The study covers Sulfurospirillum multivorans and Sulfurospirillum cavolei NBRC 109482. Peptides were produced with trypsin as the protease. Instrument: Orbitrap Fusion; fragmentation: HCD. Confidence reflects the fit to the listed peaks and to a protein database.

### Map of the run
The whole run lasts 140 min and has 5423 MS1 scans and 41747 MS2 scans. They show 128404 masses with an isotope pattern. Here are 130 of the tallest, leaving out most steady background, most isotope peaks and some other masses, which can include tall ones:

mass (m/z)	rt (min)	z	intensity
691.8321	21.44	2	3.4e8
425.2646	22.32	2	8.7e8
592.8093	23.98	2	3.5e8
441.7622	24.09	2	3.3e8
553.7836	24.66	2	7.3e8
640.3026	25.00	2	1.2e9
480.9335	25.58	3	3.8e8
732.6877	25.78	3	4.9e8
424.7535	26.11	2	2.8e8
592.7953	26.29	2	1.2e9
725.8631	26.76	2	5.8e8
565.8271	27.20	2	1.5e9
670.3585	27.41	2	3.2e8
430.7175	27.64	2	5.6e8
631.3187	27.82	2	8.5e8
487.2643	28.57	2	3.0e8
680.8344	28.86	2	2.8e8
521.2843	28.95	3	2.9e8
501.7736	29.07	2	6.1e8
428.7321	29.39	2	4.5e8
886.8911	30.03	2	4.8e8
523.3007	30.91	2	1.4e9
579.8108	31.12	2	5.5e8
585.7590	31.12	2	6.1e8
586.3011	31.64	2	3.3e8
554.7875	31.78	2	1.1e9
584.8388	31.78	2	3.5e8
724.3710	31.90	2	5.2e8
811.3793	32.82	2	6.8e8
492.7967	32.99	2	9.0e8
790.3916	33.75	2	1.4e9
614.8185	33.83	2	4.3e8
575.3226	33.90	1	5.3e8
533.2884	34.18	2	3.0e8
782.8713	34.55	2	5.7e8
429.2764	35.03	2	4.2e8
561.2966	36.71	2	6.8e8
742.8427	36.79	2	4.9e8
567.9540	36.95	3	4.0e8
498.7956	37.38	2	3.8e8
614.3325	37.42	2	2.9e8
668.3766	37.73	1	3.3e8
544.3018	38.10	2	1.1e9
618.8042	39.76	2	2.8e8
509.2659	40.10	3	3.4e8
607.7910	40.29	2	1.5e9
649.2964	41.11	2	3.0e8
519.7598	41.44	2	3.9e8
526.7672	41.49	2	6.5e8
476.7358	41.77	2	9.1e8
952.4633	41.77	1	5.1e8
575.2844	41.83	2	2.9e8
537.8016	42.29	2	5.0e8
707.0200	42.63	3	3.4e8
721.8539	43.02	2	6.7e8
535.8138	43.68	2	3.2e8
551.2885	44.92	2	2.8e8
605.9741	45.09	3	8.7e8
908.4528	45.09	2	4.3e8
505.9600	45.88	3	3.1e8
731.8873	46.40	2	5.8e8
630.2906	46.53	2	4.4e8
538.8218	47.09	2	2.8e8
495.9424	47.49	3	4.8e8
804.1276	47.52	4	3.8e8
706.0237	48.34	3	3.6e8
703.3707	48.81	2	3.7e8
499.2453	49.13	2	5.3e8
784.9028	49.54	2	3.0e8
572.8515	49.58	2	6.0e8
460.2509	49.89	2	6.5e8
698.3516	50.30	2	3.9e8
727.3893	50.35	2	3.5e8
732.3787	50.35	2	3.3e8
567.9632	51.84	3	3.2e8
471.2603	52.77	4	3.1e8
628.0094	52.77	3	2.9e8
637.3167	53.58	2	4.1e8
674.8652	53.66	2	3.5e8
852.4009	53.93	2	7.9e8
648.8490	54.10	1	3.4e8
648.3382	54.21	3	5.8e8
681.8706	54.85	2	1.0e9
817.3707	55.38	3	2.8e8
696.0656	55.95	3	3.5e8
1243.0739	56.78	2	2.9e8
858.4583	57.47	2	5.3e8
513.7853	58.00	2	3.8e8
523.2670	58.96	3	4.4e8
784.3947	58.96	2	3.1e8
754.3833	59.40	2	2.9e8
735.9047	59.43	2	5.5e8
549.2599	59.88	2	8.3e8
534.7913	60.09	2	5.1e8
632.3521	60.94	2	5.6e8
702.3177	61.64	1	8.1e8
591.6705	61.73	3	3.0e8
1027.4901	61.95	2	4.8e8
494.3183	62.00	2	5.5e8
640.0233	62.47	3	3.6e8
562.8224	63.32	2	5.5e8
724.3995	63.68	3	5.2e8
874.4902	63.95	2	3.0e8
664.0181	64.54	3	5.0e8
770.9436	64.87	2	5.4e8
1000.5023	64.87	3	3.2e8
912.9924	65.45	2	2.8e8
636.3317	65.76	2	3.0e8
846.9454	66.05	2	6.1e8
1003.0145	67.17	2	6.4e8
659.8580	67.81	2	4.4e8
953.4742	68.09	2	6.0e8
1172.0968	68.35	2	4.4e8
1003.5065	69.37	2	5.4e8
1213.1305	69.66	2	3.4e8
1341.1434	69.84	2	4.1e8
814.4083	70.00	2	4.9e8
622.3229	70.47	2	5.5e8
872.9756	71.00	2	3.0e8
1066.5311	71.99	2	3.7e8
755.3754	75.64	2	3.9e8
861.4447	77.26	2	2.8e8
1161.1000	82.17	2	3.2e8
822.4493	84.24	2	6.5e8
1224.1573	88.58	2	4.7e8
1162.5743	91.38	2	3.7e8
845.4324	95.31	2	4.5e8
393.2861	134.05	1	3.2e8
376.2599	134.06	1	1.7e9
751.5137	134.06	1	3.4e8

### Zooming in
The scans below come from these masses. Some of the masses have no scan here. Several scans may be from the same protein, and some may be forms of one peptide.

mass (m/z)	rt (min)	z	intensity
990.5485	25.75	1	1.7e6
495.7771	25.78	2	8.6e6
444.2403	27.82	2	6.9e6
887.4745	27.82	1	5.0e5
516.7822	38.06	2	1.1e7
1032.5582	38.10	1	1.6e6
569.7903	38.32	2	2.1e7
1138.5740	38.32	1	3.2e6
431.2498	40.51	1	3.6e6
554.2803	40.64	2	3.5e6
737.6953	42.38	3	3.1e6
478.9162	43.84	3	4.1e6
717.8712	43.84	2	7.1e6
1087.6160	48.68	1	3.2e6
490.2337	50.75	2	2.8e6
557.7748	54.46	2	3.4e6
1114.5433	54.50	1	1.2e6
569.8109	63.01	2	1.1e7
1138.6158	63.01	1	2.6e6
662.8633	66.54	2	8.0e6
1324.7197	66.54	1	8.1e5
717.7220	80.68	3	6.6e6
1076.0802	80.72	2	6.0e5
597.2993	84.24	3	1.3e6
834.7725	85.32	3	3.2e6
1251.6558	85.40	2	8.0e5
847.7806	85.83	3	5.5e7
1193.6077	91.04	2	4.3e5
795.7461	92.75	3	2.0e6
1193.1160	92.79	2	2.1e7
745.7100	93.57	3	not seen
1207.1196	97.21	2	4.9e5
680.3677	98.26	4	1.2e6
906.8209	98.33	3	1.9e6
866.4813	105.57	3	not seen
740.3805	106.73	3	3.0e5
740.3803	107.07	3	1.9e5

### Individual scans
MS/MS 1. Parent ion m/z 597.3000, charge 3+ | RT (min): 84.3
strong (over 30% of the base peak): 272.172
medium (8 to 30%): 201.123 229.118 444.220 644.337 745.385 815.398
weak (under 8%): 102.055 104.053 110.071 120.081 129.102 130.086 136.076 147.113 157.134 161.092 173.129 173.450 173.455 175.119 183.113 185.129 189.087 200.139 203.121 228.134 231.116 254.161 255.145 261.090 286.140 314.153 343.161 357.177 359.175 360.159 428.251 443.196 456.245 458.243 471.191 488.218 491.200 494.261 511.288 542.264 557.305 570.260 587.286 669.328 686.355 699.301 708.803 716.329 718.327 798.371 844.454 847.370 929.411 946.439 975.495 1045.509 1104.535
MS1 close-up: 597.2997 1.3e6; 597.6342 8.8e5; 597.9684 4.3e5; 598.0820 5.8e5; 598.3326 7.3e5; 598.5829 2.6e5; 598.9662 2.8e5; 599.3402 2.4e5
Fragment ions:
y1	175.119
y2	272.172
y4	444.220
y5	557.305
y6	644.337
y7	745.385
y8	844.454
y9	975.495
y10	1104.535
b2	229.118
b3	343.161
b4	456.245
b5	587.286
b6	686.355
b7	815.398
b8	946.439
b9	1045.509
y2-H2O	254.161
y2-NH3	255.145
b5-NH3	570.260
b6-NH3	669.328
b7-NH3	798.371
b8-NH3	929.411
a2	201.123
a4	428.251
int(TS-CO)	161.092
int(TS)	189.087
int(NL-CO)	200.139
int(MV-CO)	203.121
int(NL)	228.134
int(MV)	231.116
int(EM)	261.090
int(LGD)	286.140
int(ENL)	357.177
int(NLM)	359.175
int(MVE)	360.159
int(NLMV)	458.243
int(ENLM)	488.218
int(MVEM)	491.200
Imm-E	102.055
Imm-M	104.053
First choice: VENLMVEMVTSLGDPR 0.99
Source protein: Short chain isoprenyl diphosphate synthase (SMUL_1907, A0AA86AP19)

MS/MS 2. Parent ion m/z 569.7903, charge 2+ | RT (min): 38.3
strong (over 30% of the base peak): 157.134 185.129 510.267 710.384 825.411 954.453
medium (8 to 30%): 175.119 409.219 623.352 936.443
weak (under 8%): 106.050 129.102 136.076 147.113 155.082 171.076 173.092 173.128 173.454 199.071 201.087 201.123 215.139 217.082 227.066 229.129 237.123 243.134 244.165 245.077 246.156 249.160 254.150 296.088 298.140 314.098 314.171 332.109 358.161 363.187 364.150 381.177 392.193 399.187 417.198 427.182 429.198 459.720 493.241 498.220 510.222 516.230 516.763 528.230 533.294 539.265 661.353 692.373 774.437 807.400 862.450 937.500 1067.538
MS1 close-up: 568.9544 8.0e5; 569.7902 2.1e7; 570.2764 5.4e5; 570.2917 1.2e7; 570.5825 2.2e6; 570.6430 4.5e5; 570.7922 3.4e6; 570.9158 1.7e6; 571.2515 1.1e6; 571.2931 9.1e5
Fragment ions:
y1	175.119
y2	246.156
y3	409.219
y4	510.267
y5	623.352
y6	710.384
y7	825.411
y8	954.453
y9	1067.538
b2	185.129
b3	314.171
b4	429.198
b5	516.230
y2-NH3	229.129
y3-NH3	392.193
y4-NH3	493.241
y6-H2O	692.373
y7-H2O	807.400
y8-H2O	936.443
b5-H2O	498.220
a2	157.134
int(SI-CO)	173.128
int(SI)	201.123
int(IT)	215.139
int(ED-CO)	217.082
int(ED-H2O)	227.066
int(LE)	243.134
int(ED)	245.077
int(EDS-H2O)	314.098
int(EDS)	332.109
int(LED)	358.161
int(DSIT)	417.198
Imm-Y	136.076
First choice: ALEDSITYAR 0.99
Source protein: Short chain isoprenyl diphosphate synthase (SMUL_1907, A0AA86AP19)

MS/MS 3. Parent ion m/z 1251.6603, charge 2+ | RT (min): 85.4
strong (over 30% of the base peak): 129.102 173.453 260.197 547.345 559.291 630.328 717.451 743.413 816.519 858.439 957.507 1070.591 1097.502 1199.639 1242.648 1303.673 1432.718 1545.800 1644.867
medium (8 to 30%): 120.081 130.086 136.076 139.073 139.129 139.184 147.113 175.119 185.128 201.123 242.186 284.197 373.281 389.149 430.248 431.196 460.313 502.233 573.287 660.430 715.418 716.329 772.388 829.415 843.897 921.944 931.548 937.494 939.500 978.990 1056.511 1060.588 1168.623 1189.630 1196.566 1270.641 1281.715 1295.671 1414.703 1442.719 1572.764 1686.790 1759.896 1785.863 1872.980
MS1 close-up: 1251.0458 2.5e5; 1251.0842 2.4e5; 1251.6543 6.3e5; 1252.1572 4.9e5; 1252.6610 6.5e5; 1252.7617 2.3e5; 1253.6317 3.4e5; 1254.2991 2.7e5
Fragment ions:
y1	147.113
y2	260.197
y3	373.281
y4	460.313
y5	547.345
y6	660.430
y7	717.451
y8	816.519
y9	931.548
y10	1060.588
y11	1189.630
y12	1303.673
y13	1432.718
y14	1545.800
y15	1644.867
y16	1759.896
y17	1872.980
b2	242.186
b4	430.248
b5	559.291
b6	630.328
b7	743.413
b8	858.439
b9	957.507
b10	1070.591
b11	1199.639
b13	1442.719
b15	1686.790
b15^2	843.897
b16	1785.863
b17^2	921.944
y1-H2O	129.102
y1-NH3	130.086
y13-H2O	1414.703
b9-H2O	939.500
b12-H2O	1295.671
b20-H2O^2	1056.511
a7	715.418
prec-H2O^2	1242.648
int(AL)	185.128
int(LS)	201.123
int(GMEA)	389.149
int(LGME)	431.196
First choice: KLGMEALDVIENEEDVGLSSIIK 0.99
Source protein: Short chain isoprenyl diphosphate synthase (SMUL_1907, A0AA86AP19)

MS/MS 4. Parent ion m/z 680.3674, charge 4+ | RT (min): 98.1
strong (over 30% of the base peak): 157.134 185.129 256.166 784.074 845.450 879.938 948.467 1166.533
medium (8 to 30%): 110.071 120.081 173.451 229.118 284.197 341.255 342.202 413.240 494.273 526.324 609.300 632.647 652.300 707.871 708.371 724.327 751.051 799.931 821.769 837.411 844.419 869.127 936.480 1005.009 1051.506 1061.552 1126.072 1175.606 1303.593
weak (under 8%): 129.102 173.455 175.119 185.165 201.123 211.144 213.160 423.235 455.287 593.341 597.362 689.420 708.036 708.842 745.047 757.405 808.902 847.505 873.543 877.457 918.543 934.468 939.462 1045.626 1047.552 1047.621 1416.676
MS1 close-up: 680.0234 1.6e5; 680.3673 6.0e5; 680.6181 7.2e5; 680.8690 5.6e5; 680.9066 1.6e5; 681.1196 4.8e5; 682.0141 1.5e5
Fragment ions:
y1	175.119
y3	423.235
y4	494.273
y5	609.300
y6	724.327
y7	837.411
y8	936.480
y9	1051.506
y10	1166.533
y11	1303.593
y11^2	652.300
y12	1416.676
y12^2	708.842
y14^2	808.902
y15^2	844.419
y16^2	879.938
y17^2	948.467
y17^3	632.647
y18^2	1005.009
y19^2	1061.552
y19^3	708.036
y20^2	1126.072
y20^3	751.051
y21^2	1175.606
y21^3	784.074
y22^3	821.769
y23^3	845.450
y24^3	869.127
b2	185.129
b3	256.166
b6	597.362
y17-H2O^2	939.462
a2	157.134
int(IV-CO)	185.165
int(SL)	201.123
int(IV)	213.160
int(VE)	229.118
int(AIV)	284.197
int(IVE)	342.202
int(AIVE)	413.240
int(IVEL)	455.287
Imm-H	110.071
Imm-F	120.081
y19^3+i	708.371
First choice: LAAIVELIHAASLLHDDVIDDAFTR 0.99
Source protein: Short chain isoprenyl diphosphate synthase (SMUL_1907, A0AA86AP19)

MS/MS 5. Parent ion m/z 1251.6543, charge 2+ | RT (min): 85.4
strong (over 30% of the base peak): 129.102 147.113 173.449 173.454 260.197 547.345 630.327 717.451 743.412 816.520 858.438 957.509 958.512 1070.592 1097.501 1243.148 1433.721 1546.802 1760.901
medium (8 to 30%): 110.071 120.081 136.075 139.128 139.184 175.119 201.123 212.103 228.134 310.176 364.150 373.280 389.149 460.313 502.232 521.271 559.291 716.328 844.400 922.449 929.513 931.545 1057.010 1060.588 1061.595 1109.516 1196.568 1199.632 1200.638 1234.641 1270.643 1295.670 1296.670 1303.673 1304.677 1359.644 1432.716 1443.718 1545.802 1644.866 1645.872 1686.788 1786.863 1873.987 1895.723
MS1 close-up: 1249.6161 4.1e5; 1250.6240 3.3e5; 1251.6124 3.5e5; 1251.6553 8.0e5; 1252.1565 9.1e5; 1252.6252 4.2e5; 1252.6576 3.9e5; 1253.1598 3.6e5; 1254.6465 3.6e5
The same precursor as scan 3 and at about the same time. Recurring here: that scan's y7, y8, y9, y10, y12, y13, y14 and y15.
Fragment ions:
y1	147.113
y2	260.197
y3	373.280
y4	460.313
y5	547.345
y7	717.451
y8	816.520
y9	931.545
y10	1060.588
y12	1303.673
y13	1432.716
y14	1545.802
y15	1644.866
b5	559.291
b6	630.327
b7	743.412
b8	858.438
b9	957.509
b10	1070.592
b11	1199.632
b15	1686.788
y1-H2O	129.102
b12-H2O	1295.670
b20-NH3^2	1057.010
a9	929.513
prec-NH3^2	1243.148
int(LS)	201.123
int(GMEA)	389.149
b9+i	958.512
b12-H2O+i	1296.670
y13+i	1433.721
y14+i	1546.802
y15+i	1645.872
First choice: KLGMEALDVIENEEDVGLSSIIK 0.99
Source protein: Short chain isoprenyl diphosphate synthase (SMUL_1907, A0AA86AP19)

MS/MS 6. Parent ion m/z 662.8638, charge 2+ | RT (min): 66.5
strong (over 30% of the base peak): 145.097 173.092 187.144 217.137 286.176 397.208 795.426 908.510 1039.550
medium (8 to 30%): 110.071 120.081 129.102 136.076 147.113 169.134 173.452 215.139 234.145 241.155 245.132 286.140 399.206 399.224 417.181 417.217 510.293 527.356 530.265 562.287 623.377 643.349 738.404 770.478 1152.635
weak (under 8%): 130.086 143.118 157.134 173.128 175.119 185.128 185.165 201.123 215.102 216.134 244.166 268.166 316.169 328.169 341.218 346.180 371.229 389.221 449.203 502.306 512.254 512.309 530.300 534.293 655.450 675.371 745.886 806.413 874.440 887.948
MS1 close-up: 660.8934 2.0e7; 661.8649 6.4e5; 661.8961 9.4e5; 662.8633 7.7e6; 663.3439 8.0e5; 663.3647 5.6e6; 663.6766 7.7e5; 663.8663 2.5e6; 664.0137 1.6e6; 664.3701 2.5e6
Fragment ions:
y1	147.113
y2	234.145
y3	397.208
y4	510.293
y5	623.377
y6	738.404
y7	795.426
y8	908.510
y9	1039.550
y10	1152.635
b2	173.092
b3	286.176
b4	417.217
b5	530.300
y1-H2O	129.102
y1-NH3	130.086
y2-H2O	216.134
b3-H2O	268.166
b4-H2O	399.206
a2	145.097
a4	389.221
a5	502.306
int(AI-CO)	157.134
int(AI)	185.128
int(IM-CO)	217.137
int(IM)	245.132
int(LGD)	286.140
int(AIM)	316.169
int(LGDI)	399.224
int(MLGD)	417.181
Imm-Y	136.076
First choice: TAIMLGDILYSK 0.99
Source protein: Short chain isoprenyl diphosphate synthase (SMUL_1907, A0AA86AP19)

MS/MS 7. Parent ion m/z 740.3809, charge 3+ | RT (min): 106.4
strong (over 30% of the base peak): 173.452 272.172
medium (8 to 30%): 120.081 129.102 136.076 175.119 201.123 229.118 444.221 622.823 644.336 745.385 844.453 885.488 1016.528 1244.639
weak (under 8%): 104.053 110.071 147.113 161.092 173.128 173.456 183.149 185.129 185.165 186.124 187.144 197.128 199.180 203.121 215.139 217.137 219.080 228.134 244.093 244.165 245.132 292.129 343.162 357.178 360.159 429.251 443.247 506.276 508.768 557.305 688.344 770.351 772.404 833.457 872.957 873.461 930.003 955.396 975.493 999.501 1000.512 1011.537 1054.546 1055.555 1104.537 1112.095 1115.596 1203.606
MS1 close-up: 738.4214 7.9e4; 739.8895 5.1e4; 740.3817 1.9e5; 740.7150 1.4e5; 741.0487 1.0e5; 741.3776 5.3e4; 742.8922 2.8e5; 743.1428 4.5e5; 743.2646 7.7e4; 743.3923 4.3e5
Relative to scan 1, this peptide measures about 429.24 Da heavier. Shared peaks include scan 1's y2, y4, y5, y6, y7, y8, y9 and y10. Shifted by that mass: scan 1's b3 to 772.404 (b7 here), b4 to 885.488 (b8 here), b5 to 1016.528 (b9 here), b6 to 1115.596 (b10 here), b7 to 1244.639 (b11 here).
Fragment ions:
y1	175.119
y2	272.172
y4	444.221
y5	557.305
y6	644.336
y7	745.385
y8	844.453
y9	975.493
y10	1104.537
y11	1203.606
b2	245.132
b7	772.404
b8	885.488
b8^2	443.247
b9	1016.528
b9^2	508.768
b10	1115.596
b11	1244.639
b11^2	622.823
b12^2	688.344
b9-NH3	999.501
a2	217.137
int(VT-CO)	173.128
int(GK)	186.124
int(VT)	201.123
int(NL)	228.134
int(VE)	229.118
int(EN)	244.093
int(VEN)	343.162
int(ENL)	357.178
int(MVE)	360.159
Imm-M	104.053
b9-NH3+i	1000.512
First choice: MLGKVENLMVEMVTSLGDPR 0.99
Source protein: Short chain isoprenyl diphosphate synthase (SMUL_1907, A0AA86AP19)

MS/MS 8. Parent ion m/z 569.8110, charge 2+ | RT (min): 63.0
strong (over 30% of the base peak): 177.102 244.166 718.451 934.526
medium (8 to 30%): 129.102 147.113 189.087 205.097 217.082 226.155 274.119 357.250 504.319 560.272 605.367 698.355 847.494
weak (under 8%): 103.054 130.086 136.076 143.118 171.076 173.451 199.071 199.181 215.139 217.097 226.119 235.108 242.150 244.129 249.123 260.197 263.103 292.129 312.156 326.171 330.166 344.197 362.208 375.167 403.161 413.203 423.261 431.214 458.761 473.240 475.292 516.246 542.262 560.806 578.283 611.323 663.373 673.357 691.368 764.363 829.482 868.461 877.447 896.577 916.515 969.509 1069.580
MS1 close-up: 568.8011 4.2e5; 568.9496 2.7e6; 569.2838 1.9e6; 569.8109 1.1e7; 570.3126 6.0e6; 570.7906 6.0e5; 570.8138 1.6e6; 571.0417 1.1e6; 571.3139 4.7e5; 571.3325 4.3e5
Fragment ions:
y1	147.113
y2	244.166
y3	357.250
y4	504.319
y5	605.367
y6	718.451
y7	847.494
y8	934.526
b2	205.097
b3	292.129
y1-H2O	129.102
y1-NH3	130.086
y2-H2O	226.155
y7-H2O	829.482
y8-H2O	916.515
y8-H2O^2	458.761
b3-H2O	274.119
b4-H2O	403.161
b5-H2O	516.246
b7-H2O	764.363
b8-H2O	877.447
a2	177.102
prec-H2O^2	560.806
int(SE-CO)	189.087
int(SE-H2O)	199.071
int(LT)	215.139
int(SE)	217.082
int(FS-H2O)	217.097
int(FS)	235.108
int(TF)	249.123
int(SEL-H2O)	312.156
int(SEL)	330.166
int(LTF-H2O)	344.197
int(LTF)	362.208
int(SELT)	431.214
int(LTFL)	475.292
First choice: GFSELTFLPK 0.99
Source protein: Short chain isoprenyl diphosphate synthase (SMUL_1907, A0AA86AP19)
Apparently also in the isolation window: FDMDKVTGISGMYLK, charge 3, m/z 568.95; its peaks: y2 260.197, b2 263.103, y3 423.261, y5 611.323, y6 698.355, y8 868.461, y9 969.509

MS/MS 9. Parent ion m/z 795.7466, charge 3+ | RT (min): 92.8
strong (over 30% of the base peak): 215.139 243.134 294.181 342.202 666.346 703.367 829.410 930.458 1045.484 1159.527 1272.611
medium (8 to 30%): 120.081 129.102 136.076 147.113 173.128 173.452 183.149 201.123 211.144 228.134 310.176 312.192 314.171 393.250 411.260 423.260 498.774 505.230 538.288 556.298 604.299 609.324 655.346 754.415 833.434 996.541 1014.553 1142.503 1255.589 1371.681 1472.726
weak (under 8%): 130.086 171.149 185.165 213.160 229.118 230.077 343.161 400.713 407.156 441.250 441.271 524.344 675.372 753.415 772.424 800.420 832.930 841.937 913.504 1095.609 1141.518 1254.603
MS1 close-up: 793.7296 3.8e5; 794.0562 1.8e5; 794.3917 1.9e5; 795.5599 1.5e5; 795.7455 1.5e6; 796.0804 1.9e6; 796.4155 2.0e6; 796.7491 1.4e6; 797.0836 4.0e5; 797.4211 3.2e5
Fragment ions:
y1	147.113
y2	310.176
y3	423.260
y4	538.288
y5	609.324
y6	666.346
y7	829.410
y8	930.458
y9	1045.484
y10	1159.527
y11	1272.611
y12	1371.681
y13	1472.726
y15^2	841.937
b2	243.134
b3	342.202
b4	441.271
b5	556.298
b6	703.367
b7	800.420
b8	913.504
b9	1014.553
y1-H2O	129.102
y1-NH3	130.086
y10-H2O	1141.518
y10-NH3	1142.503
y11-H2O	1254.603
y11-NH3	1255.589
y15-H2O^2	832.930
b9-H2O	996.541
b10-H2O	1095.609
a2	215.139
a6	675.372
a7	772.424
int(TV-CO)	173.128
int(PL-CO)	183.149
int(VI-CO)	185.165
int(TV)	201.123
int(PL)	211.144
int(VI)	213.160
int(IN)	228.134
int(EV)	229.118
int(ND)	230.077
int(PLT-H2O)	294.181
int(PLT)	312.192
int(VVD)	314.171
int(IND)	343.161
int(YGAD)	407.156
int(PLTV)	411.260
int(PLTVI)	524.344
Imm-F	120.081
Imm-Y	136.076
y15-H2O^2+i	833.434
First choice: LEVVDFPLTVINDTYGADLYK 0.99
Source protein: Fumarate hydratase / tartrate dehydratase class I, beta subunit (SMUL_1679, A0AA86ALL9)

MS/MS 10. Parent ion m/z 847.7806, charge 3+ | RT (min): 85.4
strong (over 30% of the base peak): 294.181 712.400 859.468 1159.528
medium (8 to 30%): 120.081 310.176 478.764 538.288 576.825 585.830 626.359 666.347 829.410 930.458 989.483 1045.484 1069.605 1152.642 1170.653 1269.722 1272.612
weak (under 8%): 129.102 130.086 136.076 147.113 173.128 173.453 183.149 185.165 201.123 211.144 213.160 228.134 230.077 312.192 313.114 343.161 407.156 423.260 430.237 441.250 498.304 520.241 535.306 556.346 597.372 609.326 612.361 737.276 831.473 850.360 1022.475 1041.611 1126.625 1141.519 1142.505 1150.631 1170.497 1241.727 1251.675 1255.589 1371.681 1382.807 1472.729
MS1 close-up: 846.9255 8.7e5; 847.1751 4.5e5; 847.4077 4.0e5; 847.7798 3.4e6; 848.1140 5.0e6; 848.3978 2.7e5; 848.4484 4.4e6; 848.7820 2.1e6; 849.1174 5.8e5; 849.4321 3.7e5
Relative to scan 9, the neutral mass is about 156.10 Da heavier. Recurring here: that scan's y6, y7, y8, y9, y10, y11, y12 and y13. Moved by the same mass: that scan's b3 to 498.304 (b4 here), b4 to 597.372 (b5 here), b5 to 712.400 (b6 here), b6 to 859.468 (b7 here), b8 to 1069.605 (b9 here).
Fragment ions:
y1	147.113
y2	310.176
y3	423.260
y4	538.288
y5	609.326
y6	666.347
y7	829.410
y8	930.458
y9	1045.484
y10	1159.528
y11	1272.612
y12	1371.681
y13	1472.729
b4	498.304
b5	597.372
b6	712.400
b7	859.468
b7^2	430.237
b8^2	478.764
b9	1069.605
b9^2	535.306
b10	1170.653
b10^2	585.830
b11	1269.722
b12	1382.807
y1-H2O	129.102
y1-NH3	130.086
y10-H2O	1141.519
y10-NH3	1142.505
y11-NH3	1255.589
b10-H2O	1152.642
b10-H2O^2	576.825
b11-H2O^2	626.359
a7	831.473
a9	1041.611
a11	1241.727
int(TV-CO)	173.128
int(PL-CO)	183.149
int(VI-CO)	185.165
int(TV)	201.123
int(PL)	211.144
int(VI)	213.160
int(IN)	228.134
int(ND)	230.077
int(PLT-H2O)	294.181
int(PLT)	312.192
int(IND)	343.161
int(YGAD)	407.156
Imm-F	120.081
Imm-Y	136.076
First choice: RLEVVDFPLTVINDTYGADLYK 0.99
Source protein: Fumarate hydratase / tartrate dehydratase class I, beta subunit (SMUL_1679, A0AA86ALL9)

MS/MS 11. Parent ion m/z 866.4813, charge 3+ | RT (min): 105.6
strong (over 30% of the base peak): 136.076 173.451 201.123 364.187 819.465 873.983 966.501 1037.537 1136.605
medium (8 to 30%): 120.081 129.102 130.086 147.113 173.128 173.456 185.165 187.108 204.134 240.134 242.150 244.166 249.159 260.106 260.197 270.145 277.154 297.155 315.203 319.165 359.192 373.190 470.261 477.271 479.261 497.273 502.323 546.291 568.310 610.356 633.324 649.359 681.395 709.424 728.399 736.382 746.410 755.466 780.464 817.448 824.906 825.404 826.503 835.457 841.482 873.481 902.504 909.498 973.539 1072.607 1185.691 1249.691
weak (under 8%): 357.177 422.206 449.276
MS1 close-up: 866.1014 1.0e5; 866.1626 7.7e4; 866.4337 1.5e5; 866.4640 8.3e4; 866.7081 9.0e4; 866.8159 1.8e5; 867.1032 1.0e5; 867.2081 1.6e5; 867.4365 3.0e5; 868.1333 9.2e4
Fragment ions: no ion series assigned
First choice: unidentified

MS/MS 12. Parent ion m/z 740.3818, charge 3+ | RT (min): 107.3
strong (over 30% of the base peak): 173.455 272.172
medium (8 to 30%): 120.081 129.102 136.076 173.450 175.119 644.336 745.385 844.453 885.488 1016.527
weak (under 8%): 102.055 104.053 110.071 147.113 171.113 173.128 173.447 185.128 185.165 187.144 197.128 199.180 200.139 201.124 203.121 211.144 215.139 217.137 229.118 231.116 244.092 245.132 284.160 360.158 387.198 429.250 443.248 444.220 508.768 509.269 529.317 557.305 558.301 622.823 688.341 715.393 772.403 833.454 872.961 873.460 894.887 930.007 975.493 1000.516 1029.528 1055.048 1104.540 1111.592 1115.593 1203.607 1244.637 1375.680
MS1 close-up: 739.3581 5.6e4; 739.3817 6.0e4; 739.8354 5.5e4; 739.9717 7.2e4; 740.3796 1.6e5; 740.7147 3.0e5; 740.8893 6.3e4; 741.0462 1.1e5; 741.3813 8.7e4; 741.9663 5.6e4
The same precursor as scan 7. Shared peaks include that scan's y4, y5, y6, y7, y8, y9, y10 and y11.
Fragment ions:
y1	175.119
y2	272.172
y3	387.198
y4	444.220
y5	557.305
y6	644.336
y7	745.385
y8	844.453
y9	975.493
y10	1104.540
y11	1203.607
b2	245.132
b5	529.317
b7	772.403
b8	885.488
b8^2	443.248
b9	1016.527
b9^2	508.768
b10	1115.593
b10^2	558.301
b11	1244.637
b11^2	622.823
b12	1375.680
b12^2	688.341
a2	217.137
int(LG)	171.113
int(VT-CO)	173.128
int(VT)	201.124
int(MV-CO)	203.121
int(VE)	229.118
int(MV)	231.116
int(EN)	244.092
int(MVE)	360.158
Imm-E	102.055
Imm-M	104.053
b9^2+i	509.269
First choice: MLGKVENLMVEMVTSLGDPR 0.99
Source protein: Short chain isoprenyl diphosphate synthase (SMUL_1907, A0AA86AP19)

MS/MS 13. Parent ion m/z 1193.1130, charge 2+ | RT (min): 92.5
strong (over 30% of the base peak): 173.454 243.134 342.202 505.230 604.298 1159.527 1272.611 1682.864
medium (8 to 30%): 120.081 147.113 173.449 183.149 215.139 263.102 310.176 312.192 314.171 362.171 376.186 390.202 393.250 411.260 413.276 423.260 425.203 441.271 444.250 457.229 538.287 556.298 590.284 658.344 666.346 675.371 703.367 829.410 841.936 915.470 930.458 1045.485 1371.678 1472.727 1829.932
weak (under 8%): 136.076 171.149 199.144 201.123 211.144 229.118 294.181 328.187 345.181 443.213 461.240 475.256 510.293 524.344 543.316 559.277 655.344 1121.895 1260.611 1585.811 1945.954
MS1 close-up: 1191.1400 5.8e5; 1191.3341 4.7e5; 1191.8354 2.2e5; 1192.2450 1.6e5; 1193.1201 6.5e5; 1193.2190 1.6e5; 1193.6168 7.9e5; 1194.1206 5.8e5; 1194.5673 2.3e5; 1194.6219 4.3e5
The same neutral mass as scan 9, at another charge and at about the same time. The peaks in common include scan 9's y7, y8, y9, y10, y11, y12, y13 and y15^2.
Fragment ions:
y1	147.113
y2	310.176
y3	423.260
y4	538.287
y6	666.346
y7	829.410
y8	930.458
y9	1045.485
y10	1159.527
y11	1272.611
y12	1371.678
y13	1472.727
y14	1585.811
y15	1682.864
y15^2	841.936
y16	1829.932
y16^2	915.470
b2	243.134
b3	342.202
b4	441.271
b5	556.298
b6	703.367
b18-NH3	1945.954
a2	215.139
a4	413.276
a6	675.371
int(VV-CO)	171.149
int(PL-CO)	183.149
int(VV)	199.144
int(TV)	201.123
int(PL)	211.144
int(EV)	229.118
int(DF)	263.102
int(PLT-H2O)	294.181
int(PLT)	312.192
int(VVD)	314.171
int(EVV)	328.187
int(VDF)	362.171
int(PLTV)	411.260
int(EVVD)	443.213
int(VVDF)	461.240
int(PLTVI)	524.344
Imm-F	120.081
Imm-Y	136.076
First choice: LEVVDFPLTVINDTYGADLYK 0.99
Source protein: Fumarate hydratase / tartrate dehydratase class I, beta subunit (SMUL_1679, A0AA86ALL9)

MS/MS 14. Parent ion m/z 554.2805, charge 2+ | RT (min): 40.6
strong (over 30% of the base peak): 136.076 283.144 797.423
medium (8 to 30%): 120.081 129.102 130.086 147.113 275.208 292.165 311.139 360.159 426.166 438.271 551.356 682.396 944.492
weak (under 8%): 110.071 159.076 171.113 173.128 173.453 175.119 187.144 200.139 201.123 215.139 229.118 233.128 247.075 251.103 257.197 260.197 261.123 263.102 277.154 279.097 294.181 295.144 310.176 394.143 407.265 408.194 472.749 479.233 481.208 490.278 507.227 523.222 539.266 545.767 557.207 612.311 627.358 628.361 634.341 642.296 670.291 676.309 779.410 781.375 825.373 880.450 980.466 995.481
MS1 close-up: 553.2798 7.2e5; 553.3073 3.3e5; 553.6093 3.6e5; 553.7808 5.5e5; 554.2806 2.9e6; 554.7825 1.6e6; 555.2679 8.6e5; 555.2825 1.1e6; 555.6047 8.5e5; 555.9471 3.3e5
Fragment ions:
y1	147.113
y2	275.208
y3	438.271
y4	551.356
y5	682.396
y6	797.423
y7	944.492
y7^2	472.749
b2	311.139
b3	426.166
b4	557.207
b5	670.291
y1-H2O	129.102
y1-NH3	130.086
y2-H2O	257.197
y6-H2O	779.410
a2	283.144
a5	642.296
prec-NH3^2	545.767
int(DM)	247.075
int(FD)	263.102
int(IY)	277.154
int(YK)	292.165
int(DMI)	360.159
int(FDM)	394.143
int(MIY)	408.194
int(FDMI)	507.227
int(DMIY)	523.222
Imm-F	120.081
Imm-Y	136.076
First choice: YFDMIYKK 0.99
Source protein: Short chain isoprenyl diphosphate synthase (SMUL_1907, A0AA86AP19)

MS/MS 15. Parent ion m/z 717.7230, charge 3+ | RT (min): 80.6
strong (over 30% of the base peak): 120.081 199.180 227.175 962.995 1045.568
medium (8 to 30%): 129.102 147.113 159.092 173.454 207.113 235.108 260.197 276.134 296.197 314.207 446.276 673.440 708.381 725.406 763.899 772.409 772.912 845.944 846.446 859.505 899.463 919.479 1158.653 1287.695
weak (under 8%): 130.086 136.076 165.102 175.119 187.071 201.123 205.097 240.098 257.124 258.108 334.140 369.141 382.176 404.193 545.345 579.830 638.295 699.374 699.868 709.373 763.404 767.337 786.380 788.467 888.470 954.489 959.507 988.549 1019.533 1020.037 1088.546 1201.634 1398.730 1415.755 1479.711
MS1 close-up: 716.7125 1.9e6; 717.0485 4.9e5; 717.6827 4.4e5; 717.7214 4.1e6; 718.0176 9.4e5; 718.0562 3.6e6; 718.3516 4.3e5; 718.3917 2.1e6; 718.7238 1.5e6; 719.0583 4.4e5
Fragment ions:
y1	147.113
y2	260.197
y3	446.276
y4	545.345
y5	673.440
y6	788.467
y7	859.505
y8	988.549
y9	1045.568
y10	1158.653
y10^2	579.830
y11	1287.695
y12	1415.755
y12^2	708.381
y13^2	772.409
y14^2	845.944
y15^2	919.479
y16^2	962.995
y17^2	1019.533
b2	227.175
b3	314.207
y1-H2O	129.102
y1-NH3	130.086
y12-NH3	1398.730
y12-H2O^2	699.374
y12-NH3^2	699.868
y13-H2O^2	763.404
y13-NH3^2	763.899
y16-NH3^2	954.489
b3-H2O	296.197
b7-H2O	846.446
a2	199.180
int(GE)	187.071
int(LS)	201.123
int(SF-CO)	207.113
int(SF)	235.108
int(QE-H2O)	240.098
int(QQ)	257.124
int(QE)	258.108
int(FQ)	276.134
int(SFF)	382.176
int(FQQ)	404.193
Imm-F	120.081
Imm-W	159.092
y13^2+i	772.912
y17^2+i	1020.037
First choice: LLSFFQQELGEADKVWIK 0.99
Source protein: Short chain isoprenyl diphosphate synthase (SMUL_1907, A0AA86AP19)
Apparently also in the isolation window: FGEMEVWALEAYGAAHTLR, charge 3, m/z 717.68; its peaks: y1 175.119, b2 205.097, b3 334.140, y7 725.406, y8 888.470, y9 959.507, y10 1088.546, y11 1201.634

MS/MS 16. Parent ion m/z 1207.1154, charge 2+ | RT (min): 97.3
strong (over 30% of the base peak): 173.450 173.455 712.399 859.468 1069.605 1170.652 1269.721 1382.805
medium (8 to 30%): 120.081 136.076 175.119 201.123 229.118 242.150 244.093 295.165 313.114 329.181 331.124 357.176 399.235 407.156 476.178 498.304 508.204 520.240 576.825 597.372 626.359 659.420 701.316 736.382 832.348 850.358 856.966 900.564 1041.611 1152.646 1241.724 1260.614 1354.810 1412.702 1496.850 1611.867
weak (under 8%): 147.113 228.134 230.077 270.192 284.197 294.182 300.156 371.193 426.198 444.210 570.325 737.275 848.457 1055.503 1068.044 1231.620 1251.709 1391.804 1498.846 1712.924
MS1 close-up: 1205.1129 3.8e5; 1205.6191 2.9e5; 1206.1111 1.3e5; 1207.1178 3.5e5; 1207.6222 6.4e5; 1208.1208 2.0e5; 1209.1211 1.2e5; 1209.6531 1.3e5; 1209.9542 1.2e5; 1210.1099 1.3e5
Against scan 10, the neutral mass is about 128.10 Da lighter. Shared peaks include scan 10's b4, b5, b6, b7, b9, b10, b11 and b12. Moved by the same mass: that scan's y3 to 295.165 (y2 here), y7 to 701.316 (y6 here).
Fragment ions:
y2	295.165
y6	701.316
b2	270.192
b3	399.235
b4	498.304
b5	597.372
b6	712.399
b7	859.468
b9	1069.605
b10	1170.652
b11	1269.721
b12	1382.805
b13	1496.850
b14	1611.867
b15	1712.924
b15^2	856.966
y5-H2O	520.240
b10-H2O	1152.646
b10-H2O^2	576.825
b11-H2O	1251.709
b11-H2O^2	626.359
b15-NH3^2	848.457
a9	1041.611
a11	1241.724
a12	1354.810
int(TV)	201.123
int(IN)	228.134
int(EV)	229.118
int(ND)	230.077
int(GAD)	244.093
int(ADL)	300.156
int(NDT-H2O)	313.114
int(NDT)	331.124
int(GADL)	357.176
int(YGAD)	407.156
int(INDT)	444.210
Imm-F	120.081
Imm-Y	136.076
First choice: RLEVVDFPLTVINDTYGADLY 0.99
Source protein: Fumarate hydratase / tartrate dehydratase class I, beta subunit (SMUL_1679, A0AA86ALL9)

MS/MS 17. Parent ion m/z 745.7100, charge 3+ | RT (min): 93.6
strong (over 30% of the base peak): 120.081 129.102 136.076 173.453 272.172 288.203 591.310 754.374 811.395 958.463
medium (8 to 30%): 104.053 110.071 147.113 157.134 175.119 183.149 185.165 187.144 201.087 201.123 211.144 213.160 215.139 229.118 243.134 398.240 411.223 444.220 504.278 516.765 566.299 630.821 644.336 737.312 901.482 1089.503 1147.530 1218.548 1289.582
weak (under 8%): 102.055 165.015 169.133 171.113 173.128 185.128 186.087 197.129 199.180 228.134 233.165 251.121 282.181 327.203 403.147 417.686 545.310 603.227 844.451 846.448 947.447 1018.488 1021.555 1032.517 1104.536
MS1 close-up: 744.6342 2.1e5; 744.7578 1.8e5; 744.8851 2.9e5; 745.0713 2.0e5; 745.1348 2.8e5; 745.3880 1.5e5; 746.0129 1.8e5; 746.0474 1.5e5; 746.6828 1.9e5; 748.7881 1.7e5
Compared with scan 12, the neutral mass is about 15.98 Da heavier. The peaks in common include that scan's y1, y2, y4, y6, y8 and y10. Shifted by that mass, divided by the ion's charge: scan 12's b5 to 545.310, b8 to 901.482, b9 to 1032.517, b9^2 to 516.765, b10^2 to 566.299.
Fragment ions:
y1	175.119
y2	272.172
y4	444.220
y6	644.336
y8	844.451
y10	1104.536
b5	545.310
b8	901.482
b9	1032.517
b9^2	516.765
b10^2	566.299
b11^2	630.821
y9-NH3	958.463
b2-CH4SO	197.129
Imm-E	102.055
Imm-M	104.053
First choice: M[+15.9949]LGKVENLMVEMVTSLGDPR 0.98
Source protein: Short chain isoprenyl diphosphate synthase (SMUL_1907, A0AA86AP19)

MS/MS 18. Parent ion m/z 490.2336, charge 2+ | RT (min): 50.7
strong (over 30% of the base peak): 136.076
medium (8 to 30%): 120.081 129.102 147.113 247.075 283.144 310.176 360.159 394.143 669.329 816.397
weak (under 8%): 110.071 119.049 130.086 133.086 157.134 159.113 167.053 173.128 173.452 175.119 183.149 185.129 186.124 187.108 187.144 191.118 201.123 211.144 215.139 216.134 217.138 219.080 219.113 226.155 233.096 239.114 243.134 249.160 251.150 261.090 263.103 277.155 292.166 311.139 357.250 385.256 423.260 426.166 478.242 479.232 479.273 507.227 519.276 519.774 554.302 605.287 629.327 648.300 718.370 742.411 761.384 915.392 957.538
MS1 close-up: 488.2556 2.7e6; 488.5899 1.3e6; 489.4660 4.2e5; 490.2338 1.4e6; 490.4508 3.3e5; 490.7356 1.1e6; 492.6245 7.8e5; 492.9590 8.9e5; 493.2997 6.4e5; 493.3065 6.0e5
Against scan 14, the neutral mass is about 128.09 Da lighter. Recurring here: that scan's b2, b3 and y1. Moved by the same mass: scan 14's y3 to 310.176 (y2 here), y4 to 423.260 (y3 here), y5 to 554.302 (y4 here), y6 to 669.329 (y5 here), y7 to 816.397 (y6 here).
Fragment ions:
y1	147.113
y2	310.176
y3	423.260
y4	554.302
y5	669.329
y6	816.397
b2	311.139
b3	426.166
y1-H2O	129.102
y1-NH3	130.086
y2-H2O	292.166
a2	283.144
int(DM-CO)	219.080
int(DM)	247.075
int(IY-CO)	249.160
int(FD)	263.103
int(IY)	277.155
int(DMI)	360.159
int(FDM)	394.143
int(FDMI)	507.227
Imm-F	120.081
Imm-Y	136.076
First choice: YFDMIYK 0.99
Source protein: Short chain isoprenyl diphosphate synthase (SMUL_1907, A0AA86AP19)

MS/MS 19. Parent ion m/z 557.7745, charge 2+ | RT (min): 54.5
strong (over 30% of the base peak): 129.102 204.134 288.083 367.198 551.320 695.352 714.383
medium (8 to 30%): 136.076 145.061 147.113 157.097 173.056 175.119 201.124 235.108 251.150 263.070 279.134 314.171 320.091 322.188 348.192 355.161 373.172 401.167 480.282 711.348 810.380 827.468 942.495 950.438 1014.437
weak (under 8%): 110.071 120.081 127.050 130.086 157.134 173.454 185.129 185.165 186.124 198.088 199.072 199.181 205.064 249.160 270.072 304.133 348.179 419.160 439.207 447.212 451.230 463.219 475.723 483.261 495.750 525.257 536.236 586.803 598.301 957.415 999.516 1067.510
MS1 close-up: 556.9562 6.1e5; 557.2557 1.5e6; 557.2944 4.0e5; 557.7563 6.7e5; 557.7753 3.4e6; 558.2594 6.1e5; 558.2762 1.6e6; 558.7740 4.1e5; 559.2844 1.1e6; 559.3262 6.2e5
Fragment ions:
y1	147.113
y2	204.134
y3	367.198
y4	480.282
y5	551.320
y6	714.383
y7	827.468
y8	942.495
y9	999.516
b2	173.056
b3	288.083
b4	401.167
y1-H2O	129.102
y1-NH3	130.086
y2-H2O	186.124
b3-H2O	270.072
a2	145.061
a4	373.172
int(AL-CO)	157.134
int(AL)	185.129
int(YA)	235.108
int(IYA)	348.192
int(DIYA)	463.219
Imm-Y	136.076
First choice: N[+0.9840]GDIYALYGK 0.99
Source protein: Short chain isoprenyl diphosphate synthase (SMUL_1907, A0AA86AP19)

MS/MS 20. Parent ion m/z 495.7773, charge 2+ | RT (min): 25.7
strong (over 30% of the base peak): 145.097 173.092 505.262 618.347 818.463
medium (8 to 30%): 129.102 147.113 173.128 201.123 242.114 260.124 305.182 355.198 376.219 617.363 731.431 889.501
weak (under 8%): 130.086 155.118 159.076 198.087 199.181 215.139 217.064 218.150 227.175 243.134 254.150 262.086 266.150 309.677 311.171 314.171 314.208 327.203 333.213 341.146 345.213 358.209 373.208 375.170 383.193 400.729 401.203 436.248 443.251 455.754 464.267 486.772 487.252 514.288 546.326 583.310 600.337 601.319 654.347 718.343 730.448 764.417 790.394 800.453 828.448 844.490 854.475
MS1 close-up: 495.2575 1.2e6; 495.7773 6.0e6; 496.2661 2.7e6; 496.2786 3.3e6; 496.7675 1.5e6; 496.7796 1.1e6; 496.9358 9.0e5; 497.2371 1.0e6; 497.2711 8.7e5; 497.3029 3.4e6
Fragment ions:
y1	147.113
y2	218.150
y3	305.182
y4	376.219
y5	505.262
y6	618.347
y6^2	309.677
y7	731.431
y8	818.463
y9	889.501
b2	173.092
b3	260.124
b4	373.208
y1-H2O	129.102
y1-NH3	130.086
y2-NH3	201.123
y4-H2O	358.209
y5-H2O	487.252
y6-H2O	600.337
y6-NH3	601.319
y8-H2O	800.453
y8-H2O^2	400.729
y9-H2O^2	436.248
b3-H2O	242.114
b4-H2O	355.198
a2	145.097
a4	345.213
prec-H2O^2	486.772
int(AS)	159.076
int(LI-CO)	199.181
int(IE-CO)	215.139
int(LI)	227.175
int(IE)	243.134
int(IEA)	314.171
int(SLI)	314.208
int(IEAS)	401.203
int(SLIE)	443.251
First choice: TASLIEASAK 0.99
Source protein: Short chain isoprenyl diphosphate synthase (SMUL_1907, A0AA86AP19)
Apparently also in the isolation window: M[+15.9949]NIANVSVK, charge 2, m/z 496.27; its peaks: b2 262.086, y3 333.213, b3 375.170, y5 546.326, y6 617.363, y7 730.448, y8 844.490

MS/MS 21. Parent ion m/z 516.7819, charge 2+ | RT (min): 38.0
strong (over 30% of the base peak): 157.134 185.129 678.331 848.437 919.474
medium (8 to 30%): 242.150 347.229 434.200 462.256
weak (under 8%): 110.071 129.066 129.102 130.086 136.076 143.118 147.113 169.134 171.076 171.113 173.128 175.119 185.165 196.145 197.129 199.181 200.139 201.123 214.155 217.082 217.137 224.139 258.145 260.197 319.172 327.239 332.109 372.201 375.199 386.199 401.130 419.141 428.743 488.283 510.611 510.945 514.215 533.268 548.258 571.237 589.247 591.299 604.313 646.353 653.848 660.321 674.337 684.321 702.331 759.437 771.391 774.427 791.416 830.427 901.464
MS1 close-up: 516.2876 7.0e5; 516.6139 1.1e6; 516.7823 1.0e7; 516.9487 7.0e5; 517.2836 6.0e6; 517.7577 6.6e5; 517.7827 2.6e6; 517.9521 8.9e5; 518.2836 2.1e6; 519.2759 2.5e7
Fragment ions:
y1	147.113
y2	260.197
y3	347.229
y4	462.256
y5	591.299
y6	678.331
y7	791.416
y8	848.437
y9	919.474
b2	185.129
b3	242.150
y1-H2O	129.102
y1-NH3	130.086
y6-H2O	660.321
y8-H2O	830.427
y9-H2O	901.464
b3-H2O	224.139
a2	157.134
a3	214.155
int(AG)	129.066
int(GL-CO)	143.118
int(GL)	171.113
int(LS-CO)	173.128
int(LS)	201.123
int(SE)	217.082
int(GLS)	258.145
int(SED)	332.109
int(SEDS)	419.141
First choice: IAGLSEDSLK 0.99
Source protein: Short chain isoprenyl diphosphate synthase (SMUL_1907, A0AA86AP19)

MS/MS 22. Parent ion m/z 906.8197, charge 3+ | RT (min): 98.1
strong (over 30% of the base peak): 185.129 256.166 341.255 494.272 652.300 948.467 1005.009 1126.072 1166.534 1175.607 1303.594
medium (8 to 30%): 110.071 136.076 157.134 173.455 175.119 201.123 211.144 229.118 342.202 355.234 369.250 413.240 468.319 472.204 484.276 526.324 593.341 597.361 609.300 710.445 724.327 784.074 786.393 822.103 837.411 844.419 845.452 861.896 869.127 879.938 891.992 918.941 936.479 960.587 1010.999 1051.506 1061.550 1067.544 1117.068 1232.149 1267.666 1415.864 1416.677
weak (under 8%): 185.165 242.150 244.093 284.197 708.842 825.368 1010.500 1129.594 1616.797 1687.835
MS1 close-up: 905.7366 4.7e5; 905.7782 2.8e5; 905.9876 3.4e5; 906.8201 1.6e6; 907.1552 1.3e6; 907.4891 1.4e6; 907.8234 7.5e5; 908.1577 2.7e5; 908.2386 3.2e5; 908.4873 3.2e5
Same neutral mass as scan 4, in a different charge state and at about the same time. Shared peaks include scan 4's y16^2, y17^2, y18^2, y19^2, y20^2, y21^2, y23^3 and y24^3.
Fragment ions:
y1	175.119
y4	494.272
y5	609.300
y6	724.327
y7	837.411
y8	936.479
y9	1051.506
y10	1166.534
y11	1303.594
y11^2	652.300
y12	1416.677
y12^2	708.842
y14	1616.797
y15	1687.835
y15^2	844.419
y16^2	879.938
y17^2	948.467
y18^2	1005.009
y19^2	1061.550
y20^2	1126.072
y21^2	1175.607
y22^2	1232.149
y23^2	1267.666
y23^3	845.452
y24^3	869.127
b2	185.129
b3	256.166
b4	369.250
b5	468.319
b6	597.361
b7	710.445
b9	960.587
b14	1415.864
b17^2	891.992
y20-H2O^2	1117.068
a2	157.134
a4	341.255
int(SL)	201.123
int(VE)	229.118
int(AIV)	284.197
int(IVE)	342.202
int(AAIV)	355.234
int(AIVE)	413.240
Imm-H	110.071
First choice: LAAIVELIHAASLLHDDVIDDAFTR 0.99
Source protein: Short chain isoprenyl diphosphate synthase (SMUL_1907, A0AA86AP19)

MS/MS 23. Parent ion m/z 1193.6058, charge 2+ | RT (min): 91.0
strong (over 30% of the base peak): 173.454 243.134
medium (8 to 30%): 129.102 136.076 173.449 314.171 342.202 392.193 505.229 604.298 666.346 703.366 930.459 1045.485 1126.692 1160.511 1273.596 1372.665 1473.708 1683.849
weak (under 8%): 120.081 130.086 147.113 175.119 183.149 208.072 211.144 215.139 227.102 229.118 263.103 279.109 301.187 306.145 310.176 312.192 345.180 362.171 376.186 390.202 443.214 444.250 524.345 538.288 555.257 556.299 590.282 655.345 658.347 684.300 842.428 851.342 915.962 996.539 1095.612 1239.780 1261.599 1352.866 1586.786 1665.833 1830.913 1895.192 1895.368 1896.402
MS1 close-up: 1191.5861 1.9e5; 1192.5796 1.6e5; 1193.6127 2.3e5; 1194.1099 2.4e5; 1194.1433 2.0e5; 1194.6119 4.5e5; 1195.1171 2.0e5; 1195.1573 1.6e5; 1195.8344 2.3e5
Against scan 9, the neutral mass is about 0.98 Da heavier. Shared peaks include that scan's b5, b6, y1, y2, y4, y6, y8 and y9. Shifted by that mass, divided by the ion's charge: that scan's y10 to 1160.511, y11 to 1273.596, y12 to 1372.665, y13 to 1473.708, y15^2 to 842.428.
Fragment ions:
y1	147.113
y2	310.176
y4	538.288
y6	666.346
y8	930.459
y9	1045.485
y10	1160.511
y11	1273.596
y12	1372.665
y13	1473.708
y14	1586.786
y15	1683.849
y15^2	842.428
y16	1830.913
y16^2	915.962
b2	243.134
b3	342.202
b5	556.299
b6	703.366
y1-H2O	129.102
y1-NH3	130.086
y15-H2O	1665.833
b9-H2O	996.539
b10-H2O	1095.612
a2	215.139
int(PL-CO)	183.149
int(PL)	211.144
int(EV)	229.118
int(DF)	263.103
int(PLT)	312.192
int(VVD)	314.171
int(VDF)	362.171
int(EVVD)	443.214
int(PLTVI)	524.345
Imm-F	120.081
Imm-Y	136.076
First choice: LEVVDFPLTVIN[+0.9840]DTYGADLYK 0.99
Source protein: Fumarate hydratase / tartrate dehydratase class I, beta subunit (SMUL_1679, A0AA86ALL9)

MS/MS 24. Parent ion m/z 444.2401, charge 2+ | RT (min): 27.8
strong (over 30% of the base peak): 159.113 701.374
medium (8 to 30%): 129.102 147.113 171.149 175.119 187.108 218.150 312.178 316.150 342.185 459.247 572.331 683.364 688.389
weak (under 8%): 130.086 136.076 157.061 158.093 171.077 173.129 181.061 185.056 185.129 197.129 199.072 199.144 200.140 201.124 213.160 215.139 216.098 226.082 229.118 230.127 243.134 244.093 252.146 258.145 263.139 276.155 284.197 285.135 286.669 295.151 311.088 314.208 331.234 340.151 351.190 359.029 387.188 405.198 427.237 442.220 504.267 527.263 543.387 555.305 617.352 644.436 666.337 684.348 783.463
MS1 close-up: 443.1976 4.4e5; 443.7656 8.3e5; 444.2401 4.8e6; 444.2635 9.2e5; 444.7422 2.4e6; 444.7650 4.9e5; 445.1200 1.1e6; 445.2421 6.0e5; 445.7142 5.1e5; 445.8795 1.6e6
Fragment ions:
y1	175.119
y2	312.178
y3	459.247
y4	572.331
y4^2	286.669
y5	701.374
y5^2	351.190
b2	187.108
b3	316.150
y1-NH3	158.093
y2-NH3	295.151
y3-NH3	442.220
y4-NH3	555.305
y5-H2O	683.364
y5-NH3	684.348
y5-H2O^2	342.185
a2	159.113
int(VE-CO)	201.124
int(EL-CO)	215.139
int(VE)	229.118
int(EL)	243.134
int(FH)	285.135
int(ELFH)	527.263
First choice: SVELFHR 0.99
Source protein: Short chain isoprenyl diphosphate synthase (SMUL_1907, A0AA86AP19)
Apparently also in the isolation window: VVALVEEK, charge 2, m/z 443.77; its peaks: y1 147.113, b2 199.144, y2 276.155, y3 405.198, y4 504.267, y5 617.352, y6 688.389

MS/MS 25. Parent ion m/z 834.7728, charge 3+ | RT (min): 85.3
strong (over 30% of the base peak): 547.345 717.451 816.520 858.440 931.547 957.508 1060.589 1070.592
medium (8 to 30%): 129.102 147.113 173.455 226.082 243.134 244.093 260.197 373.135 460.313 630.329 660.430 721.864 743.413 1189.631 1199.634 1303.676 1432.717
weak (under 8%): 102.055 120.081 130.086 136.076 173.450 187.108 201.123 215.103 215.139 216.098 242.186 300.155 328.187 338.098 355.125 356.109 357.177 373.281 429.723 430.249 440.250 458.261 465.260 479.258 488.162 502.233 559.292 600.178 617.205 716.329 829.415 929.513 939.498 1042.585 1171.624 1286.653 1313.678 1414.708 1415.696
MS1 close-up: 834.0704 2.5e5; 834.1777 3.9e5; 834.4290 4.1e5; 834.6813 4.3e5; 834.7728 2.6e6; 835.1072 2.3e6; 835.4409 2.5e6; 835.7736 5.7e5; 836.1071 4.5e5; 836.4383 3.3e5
Same neutral mass as scan 5, at another charge and at about the same time. Shared peaks include scan 5's y4, y5, y7, y8, y9, y10, y12 and y13.
Fragment ions:
y1	147.113
y2	260.197
y3	373.281
y4	460.313
y5	547.345
y6	660.430
y7	717.451
y8	816.520
y9	931.547
y10	1060.589
y11	1189.631
y12	1303.676
y13	1432.717
b2	242.186
b4	430.249
b5	559.292
b6	630.329
b7	743.413
b8	858.440
b8^2	429.723
b9	957.508
b9^2	479.258
b10	1070.592
b11	1199.634
b12	1313.678
b13^2	721.864
y1-H2O	129.102
y1-NH3	130.086
y10-H2O	1042.585
y11-H2O	1171.624
y12-NH3	1286.653
y13-H2O	1414.708
y13-NH3	1415.696
b9-H2O	939.498
a9	929.513
int(DV-CO)	187.108
int(LS)	201.123
int(DV)	215.103
int(IE-CO)	215.139
int(EN-CO)	216.098
int(EN-H2O)	226.082
int(IE)	243.134
int(EN)	244.093
int(ALD)	300.155
int(LDV)	328.187
int(ENE-H2O)	355.125
int(IEN)	357.177
int(ENE)	373.135
int(NEED)	488.162
Imm-E	102.055
First choice: KLGMEALDVIENEEDVGLSSIIK 0.99
Source protein: Short chain isoprenyl diphosphate synthase (SMUL_1907, A0AA86AP19)

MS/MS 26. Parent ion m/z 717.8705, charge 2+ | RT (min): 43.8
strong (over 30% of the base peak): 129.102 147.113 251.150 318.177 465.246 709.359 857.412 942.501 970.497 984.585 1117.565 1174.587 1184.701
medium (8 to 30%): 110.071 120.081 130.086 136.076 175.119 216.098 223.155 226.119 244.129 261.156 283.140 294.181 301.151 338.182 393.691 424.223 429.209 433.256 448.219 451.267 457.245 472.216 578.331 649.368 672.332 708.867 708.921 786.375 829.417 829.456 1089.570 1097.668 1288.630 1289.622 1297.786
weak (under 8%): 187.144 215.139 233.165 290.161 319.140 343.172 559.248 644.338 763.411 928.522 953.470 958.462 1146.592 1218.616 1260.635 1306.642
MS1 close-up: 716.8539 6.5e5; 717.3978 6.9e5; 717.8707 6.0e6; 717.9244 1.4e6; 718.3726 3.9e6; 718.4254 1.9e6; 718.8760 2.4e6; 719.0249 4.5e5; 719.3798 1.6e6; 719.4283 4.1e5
Fragment ions:
y1	147.113
y2	261.156
y3	318.177
y4	465.246
y5	578.331
y6	649.368
y7	763.411
b3	343.172
b4	472.216
b5	559.248
b6	672.332
b7	786.375
b7^2	393.691
b8	857.412
b8^2	429.209
b9	970.497
b10	1117.565
b11	1174.587
b12	1288.630
y1-H2O	129.102
y1-NH3	130.086
y2-NH3	244.129
y3-NH3	301.151
y4-NH3	448.219
y12-H2O	1260.635
b9-NH3	953.470
a6	644.338
a8	829.417
a9	942.501
a10	1089.570
a11	1146.592
prec-H2O^2	708.867
prec-NH3^2	709.359
int(FGN)	319.140
Imm-F	120.081
First choice: RGEESINALFGNK 0.99
Source protein: Short chain isoprenyl diphosphate synthase (SMUL_1907, A0AA86AP19)
Apparently also in the isolation window: HLSLPLSAAEIKR, charge 2, m/z 717.92; its peaks: y1 175.119, b2 251.150, b3 338.182, b4 451.267, y9 984.585, y10 1097.668, y11 1184.701, y12 1297.786

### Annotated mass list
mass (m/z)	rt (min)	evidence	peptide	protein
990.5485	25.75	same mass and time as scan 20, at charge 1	TASLIEASAK	Short chain isoprenyl diphosphate synthase (A0AA86AP19)
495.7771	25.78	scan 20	TASLIEASAK	Short chain isoprenyl diphosphate synthase (A0AA86AP19)
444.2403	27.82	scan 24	SVELFHR	Short chain isoprenyl diphosphate synthase (A0AA86AP19)
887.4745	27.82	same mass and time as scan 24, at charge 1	SVELFHR	Short chain isoprenyl diphosphate synthase (A0AA86AP19)
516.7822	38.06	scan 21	IAGLSEDSLK	Short chain isoprenyl diphosphate synthase (A0AA86AP19)
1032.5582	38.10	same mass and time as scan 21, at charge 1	IAGLSEDSLK	Short chain isoprenyl diphosphate synthase (A0AA86AP19)
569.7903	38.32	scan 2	ALEDSITYAR	Short chain isoprenyl diphosphate synthase (A0AA86AP19)
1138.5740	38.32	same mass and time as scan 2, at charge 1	ALEDSITYAR	Short chain isoprenyl diphosphate synthase (A0AA86AP19)
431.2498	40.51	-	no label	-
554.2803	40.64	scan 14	YFDMIYKK	Short chain isoprenyl diphosphate synthase (A0AA86AP19)
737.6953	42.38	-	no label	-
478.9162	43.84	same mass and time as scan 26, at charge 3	RGEESINALFGNK	Short chain isoprenyl diphosphate synthase (A0AA86AP19)
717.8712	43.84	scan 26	RGEESINALFGNK	Short chain isoprenyl diphosphate synthase (A0AA86AP19)
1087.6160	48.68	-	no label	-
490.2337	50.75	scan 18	YFDMIYK	Short chain isoprenyl diphosphate synthase (A0AA86AP19)
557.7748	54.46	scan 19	N[+0.9840]GDIYALYGK	Short chain isoprenyl diphosphate synthase (A0AA86AP19)
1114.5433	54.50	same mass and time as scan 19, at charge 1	N[+0.9840]GDIYALYGK	Short chain isoprenyl diphosphate synthase (A0AA86AP19)
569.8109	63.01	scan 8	GFSELTFLPK	Short chain isoprenyl diphosphate synthase (A0AA86AP19)
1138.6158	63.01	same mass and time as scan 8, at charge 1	GFSELTFLPK	Short chain isoprenyl diphosphate synthase (A0AA86AP19)
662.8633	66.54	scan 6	TAIMLGDILYSK	Short chain isoprenyl diphosphate synthase (A0AA86AP19)
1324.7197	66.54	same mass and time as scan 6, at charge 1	TAIMLGDILYSK	Short chain isoprenyl diphosphate synthase (A0AA86AP19)
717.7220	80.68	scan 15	LLSFFQQELGEADKVWIK	Short chain isoprenyl diphosphate synthase (A0AA86AP19)
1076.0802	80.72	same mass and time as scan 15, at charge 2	LLSFFQQELGEADKVWIK	Short chain isoprenyl diphosphate synthase (A0AA86AP19)
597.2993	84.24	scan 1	VENLMVEMVTSLGDPR	Short chain isoprenyl diphosphate synthase (A0AA86AP19)
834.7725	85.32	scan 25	KLGMEALDVIENEEDVGLSSIIK	Short chain isoprenyl diphosphate synthase (A0AA86AP19)
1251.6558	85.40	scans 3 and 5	KLGMEALDVIENEEDVGLSSIIK	Short chain isoprenyl diphosphate synthase (A0AA86AP19)
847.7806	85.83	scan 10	RLEVVDFPLTVINDTYGADLYK	Fumarate hydratase / tartrate dehydratase class I, beta subunit (A0AA86ALL9)
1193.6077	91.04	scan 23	LEVVDFPLTVIN[+0.9840]DTYGADLYK	Fumarate hydratase / tartrate dehydratase class I, beta subunit (A0AA86ALL9)
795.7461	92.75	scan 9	LEVVDFPLTVINDTYGADLYK	Fumarate hydratase / tartrate dehydratase class I, beta subunit (A0AA86ALL9)
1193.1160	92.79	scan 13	LEVVDFPLTVINDTYGADLYK	Fumarate hydratase / tartrate dehydratase class I, beta subunit (A0AA86ALL9)
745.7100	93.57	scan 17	M[+15.9949]LGKVENLMVEMVTSLGDPR	Short chain isoprenyl diphosphate synthase (A0AA86AP19)
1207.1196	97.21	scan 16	RLEVVDFPLTVINDTYGADLY	Fumarate hydratase / tartrate dehydratase class I, beta subunit (A0AA86ALL9)
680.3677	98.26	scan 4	LAAIVELIHAASLLHDDVIDDAFTR	Short chain isoprenyl diphosphate synthase (A0AA86AP19)
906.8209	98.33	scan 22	LAAIVELIHAASLLHDDVIDDAFTR	Short chain isoprenyl diphosphate synthase (A0AA86AP19)
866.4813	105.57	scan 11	no label	-
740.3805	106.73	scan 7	MLGKVENLMVEMVTSLGDPR	Short chain isoprenyl diphosphate synthase (A0AA86AP19)
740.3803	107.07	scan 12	MLGKVENLMVEMVTSLGDPR	Short chain isoprenyl diphosphate synthase (A0AA86AP19)

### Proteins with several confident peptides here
- Scans 1, 2, 3, 4, 5, 6, 7, 8, 12, 14, 15, 17, 18, 19, 20, 21, 22, 24, 25 and 26: 15 peptides of Short chain isoprenyl diphosphate synthase (SMUL_1907, A0AA86AP19). These scans cover residues 1-27, 42-111, 145-162, 171-180, 234-251 and 259-291 of its 298 residues.
- Scans 9, 10, 13, 16 and 23: 3 peptides of Fumarate hydratase / tartrate dehydratase class I, beta subunit (SMUL_1679, A0AA86ALL9). These scans cover residues 156-177 of its 186 residues.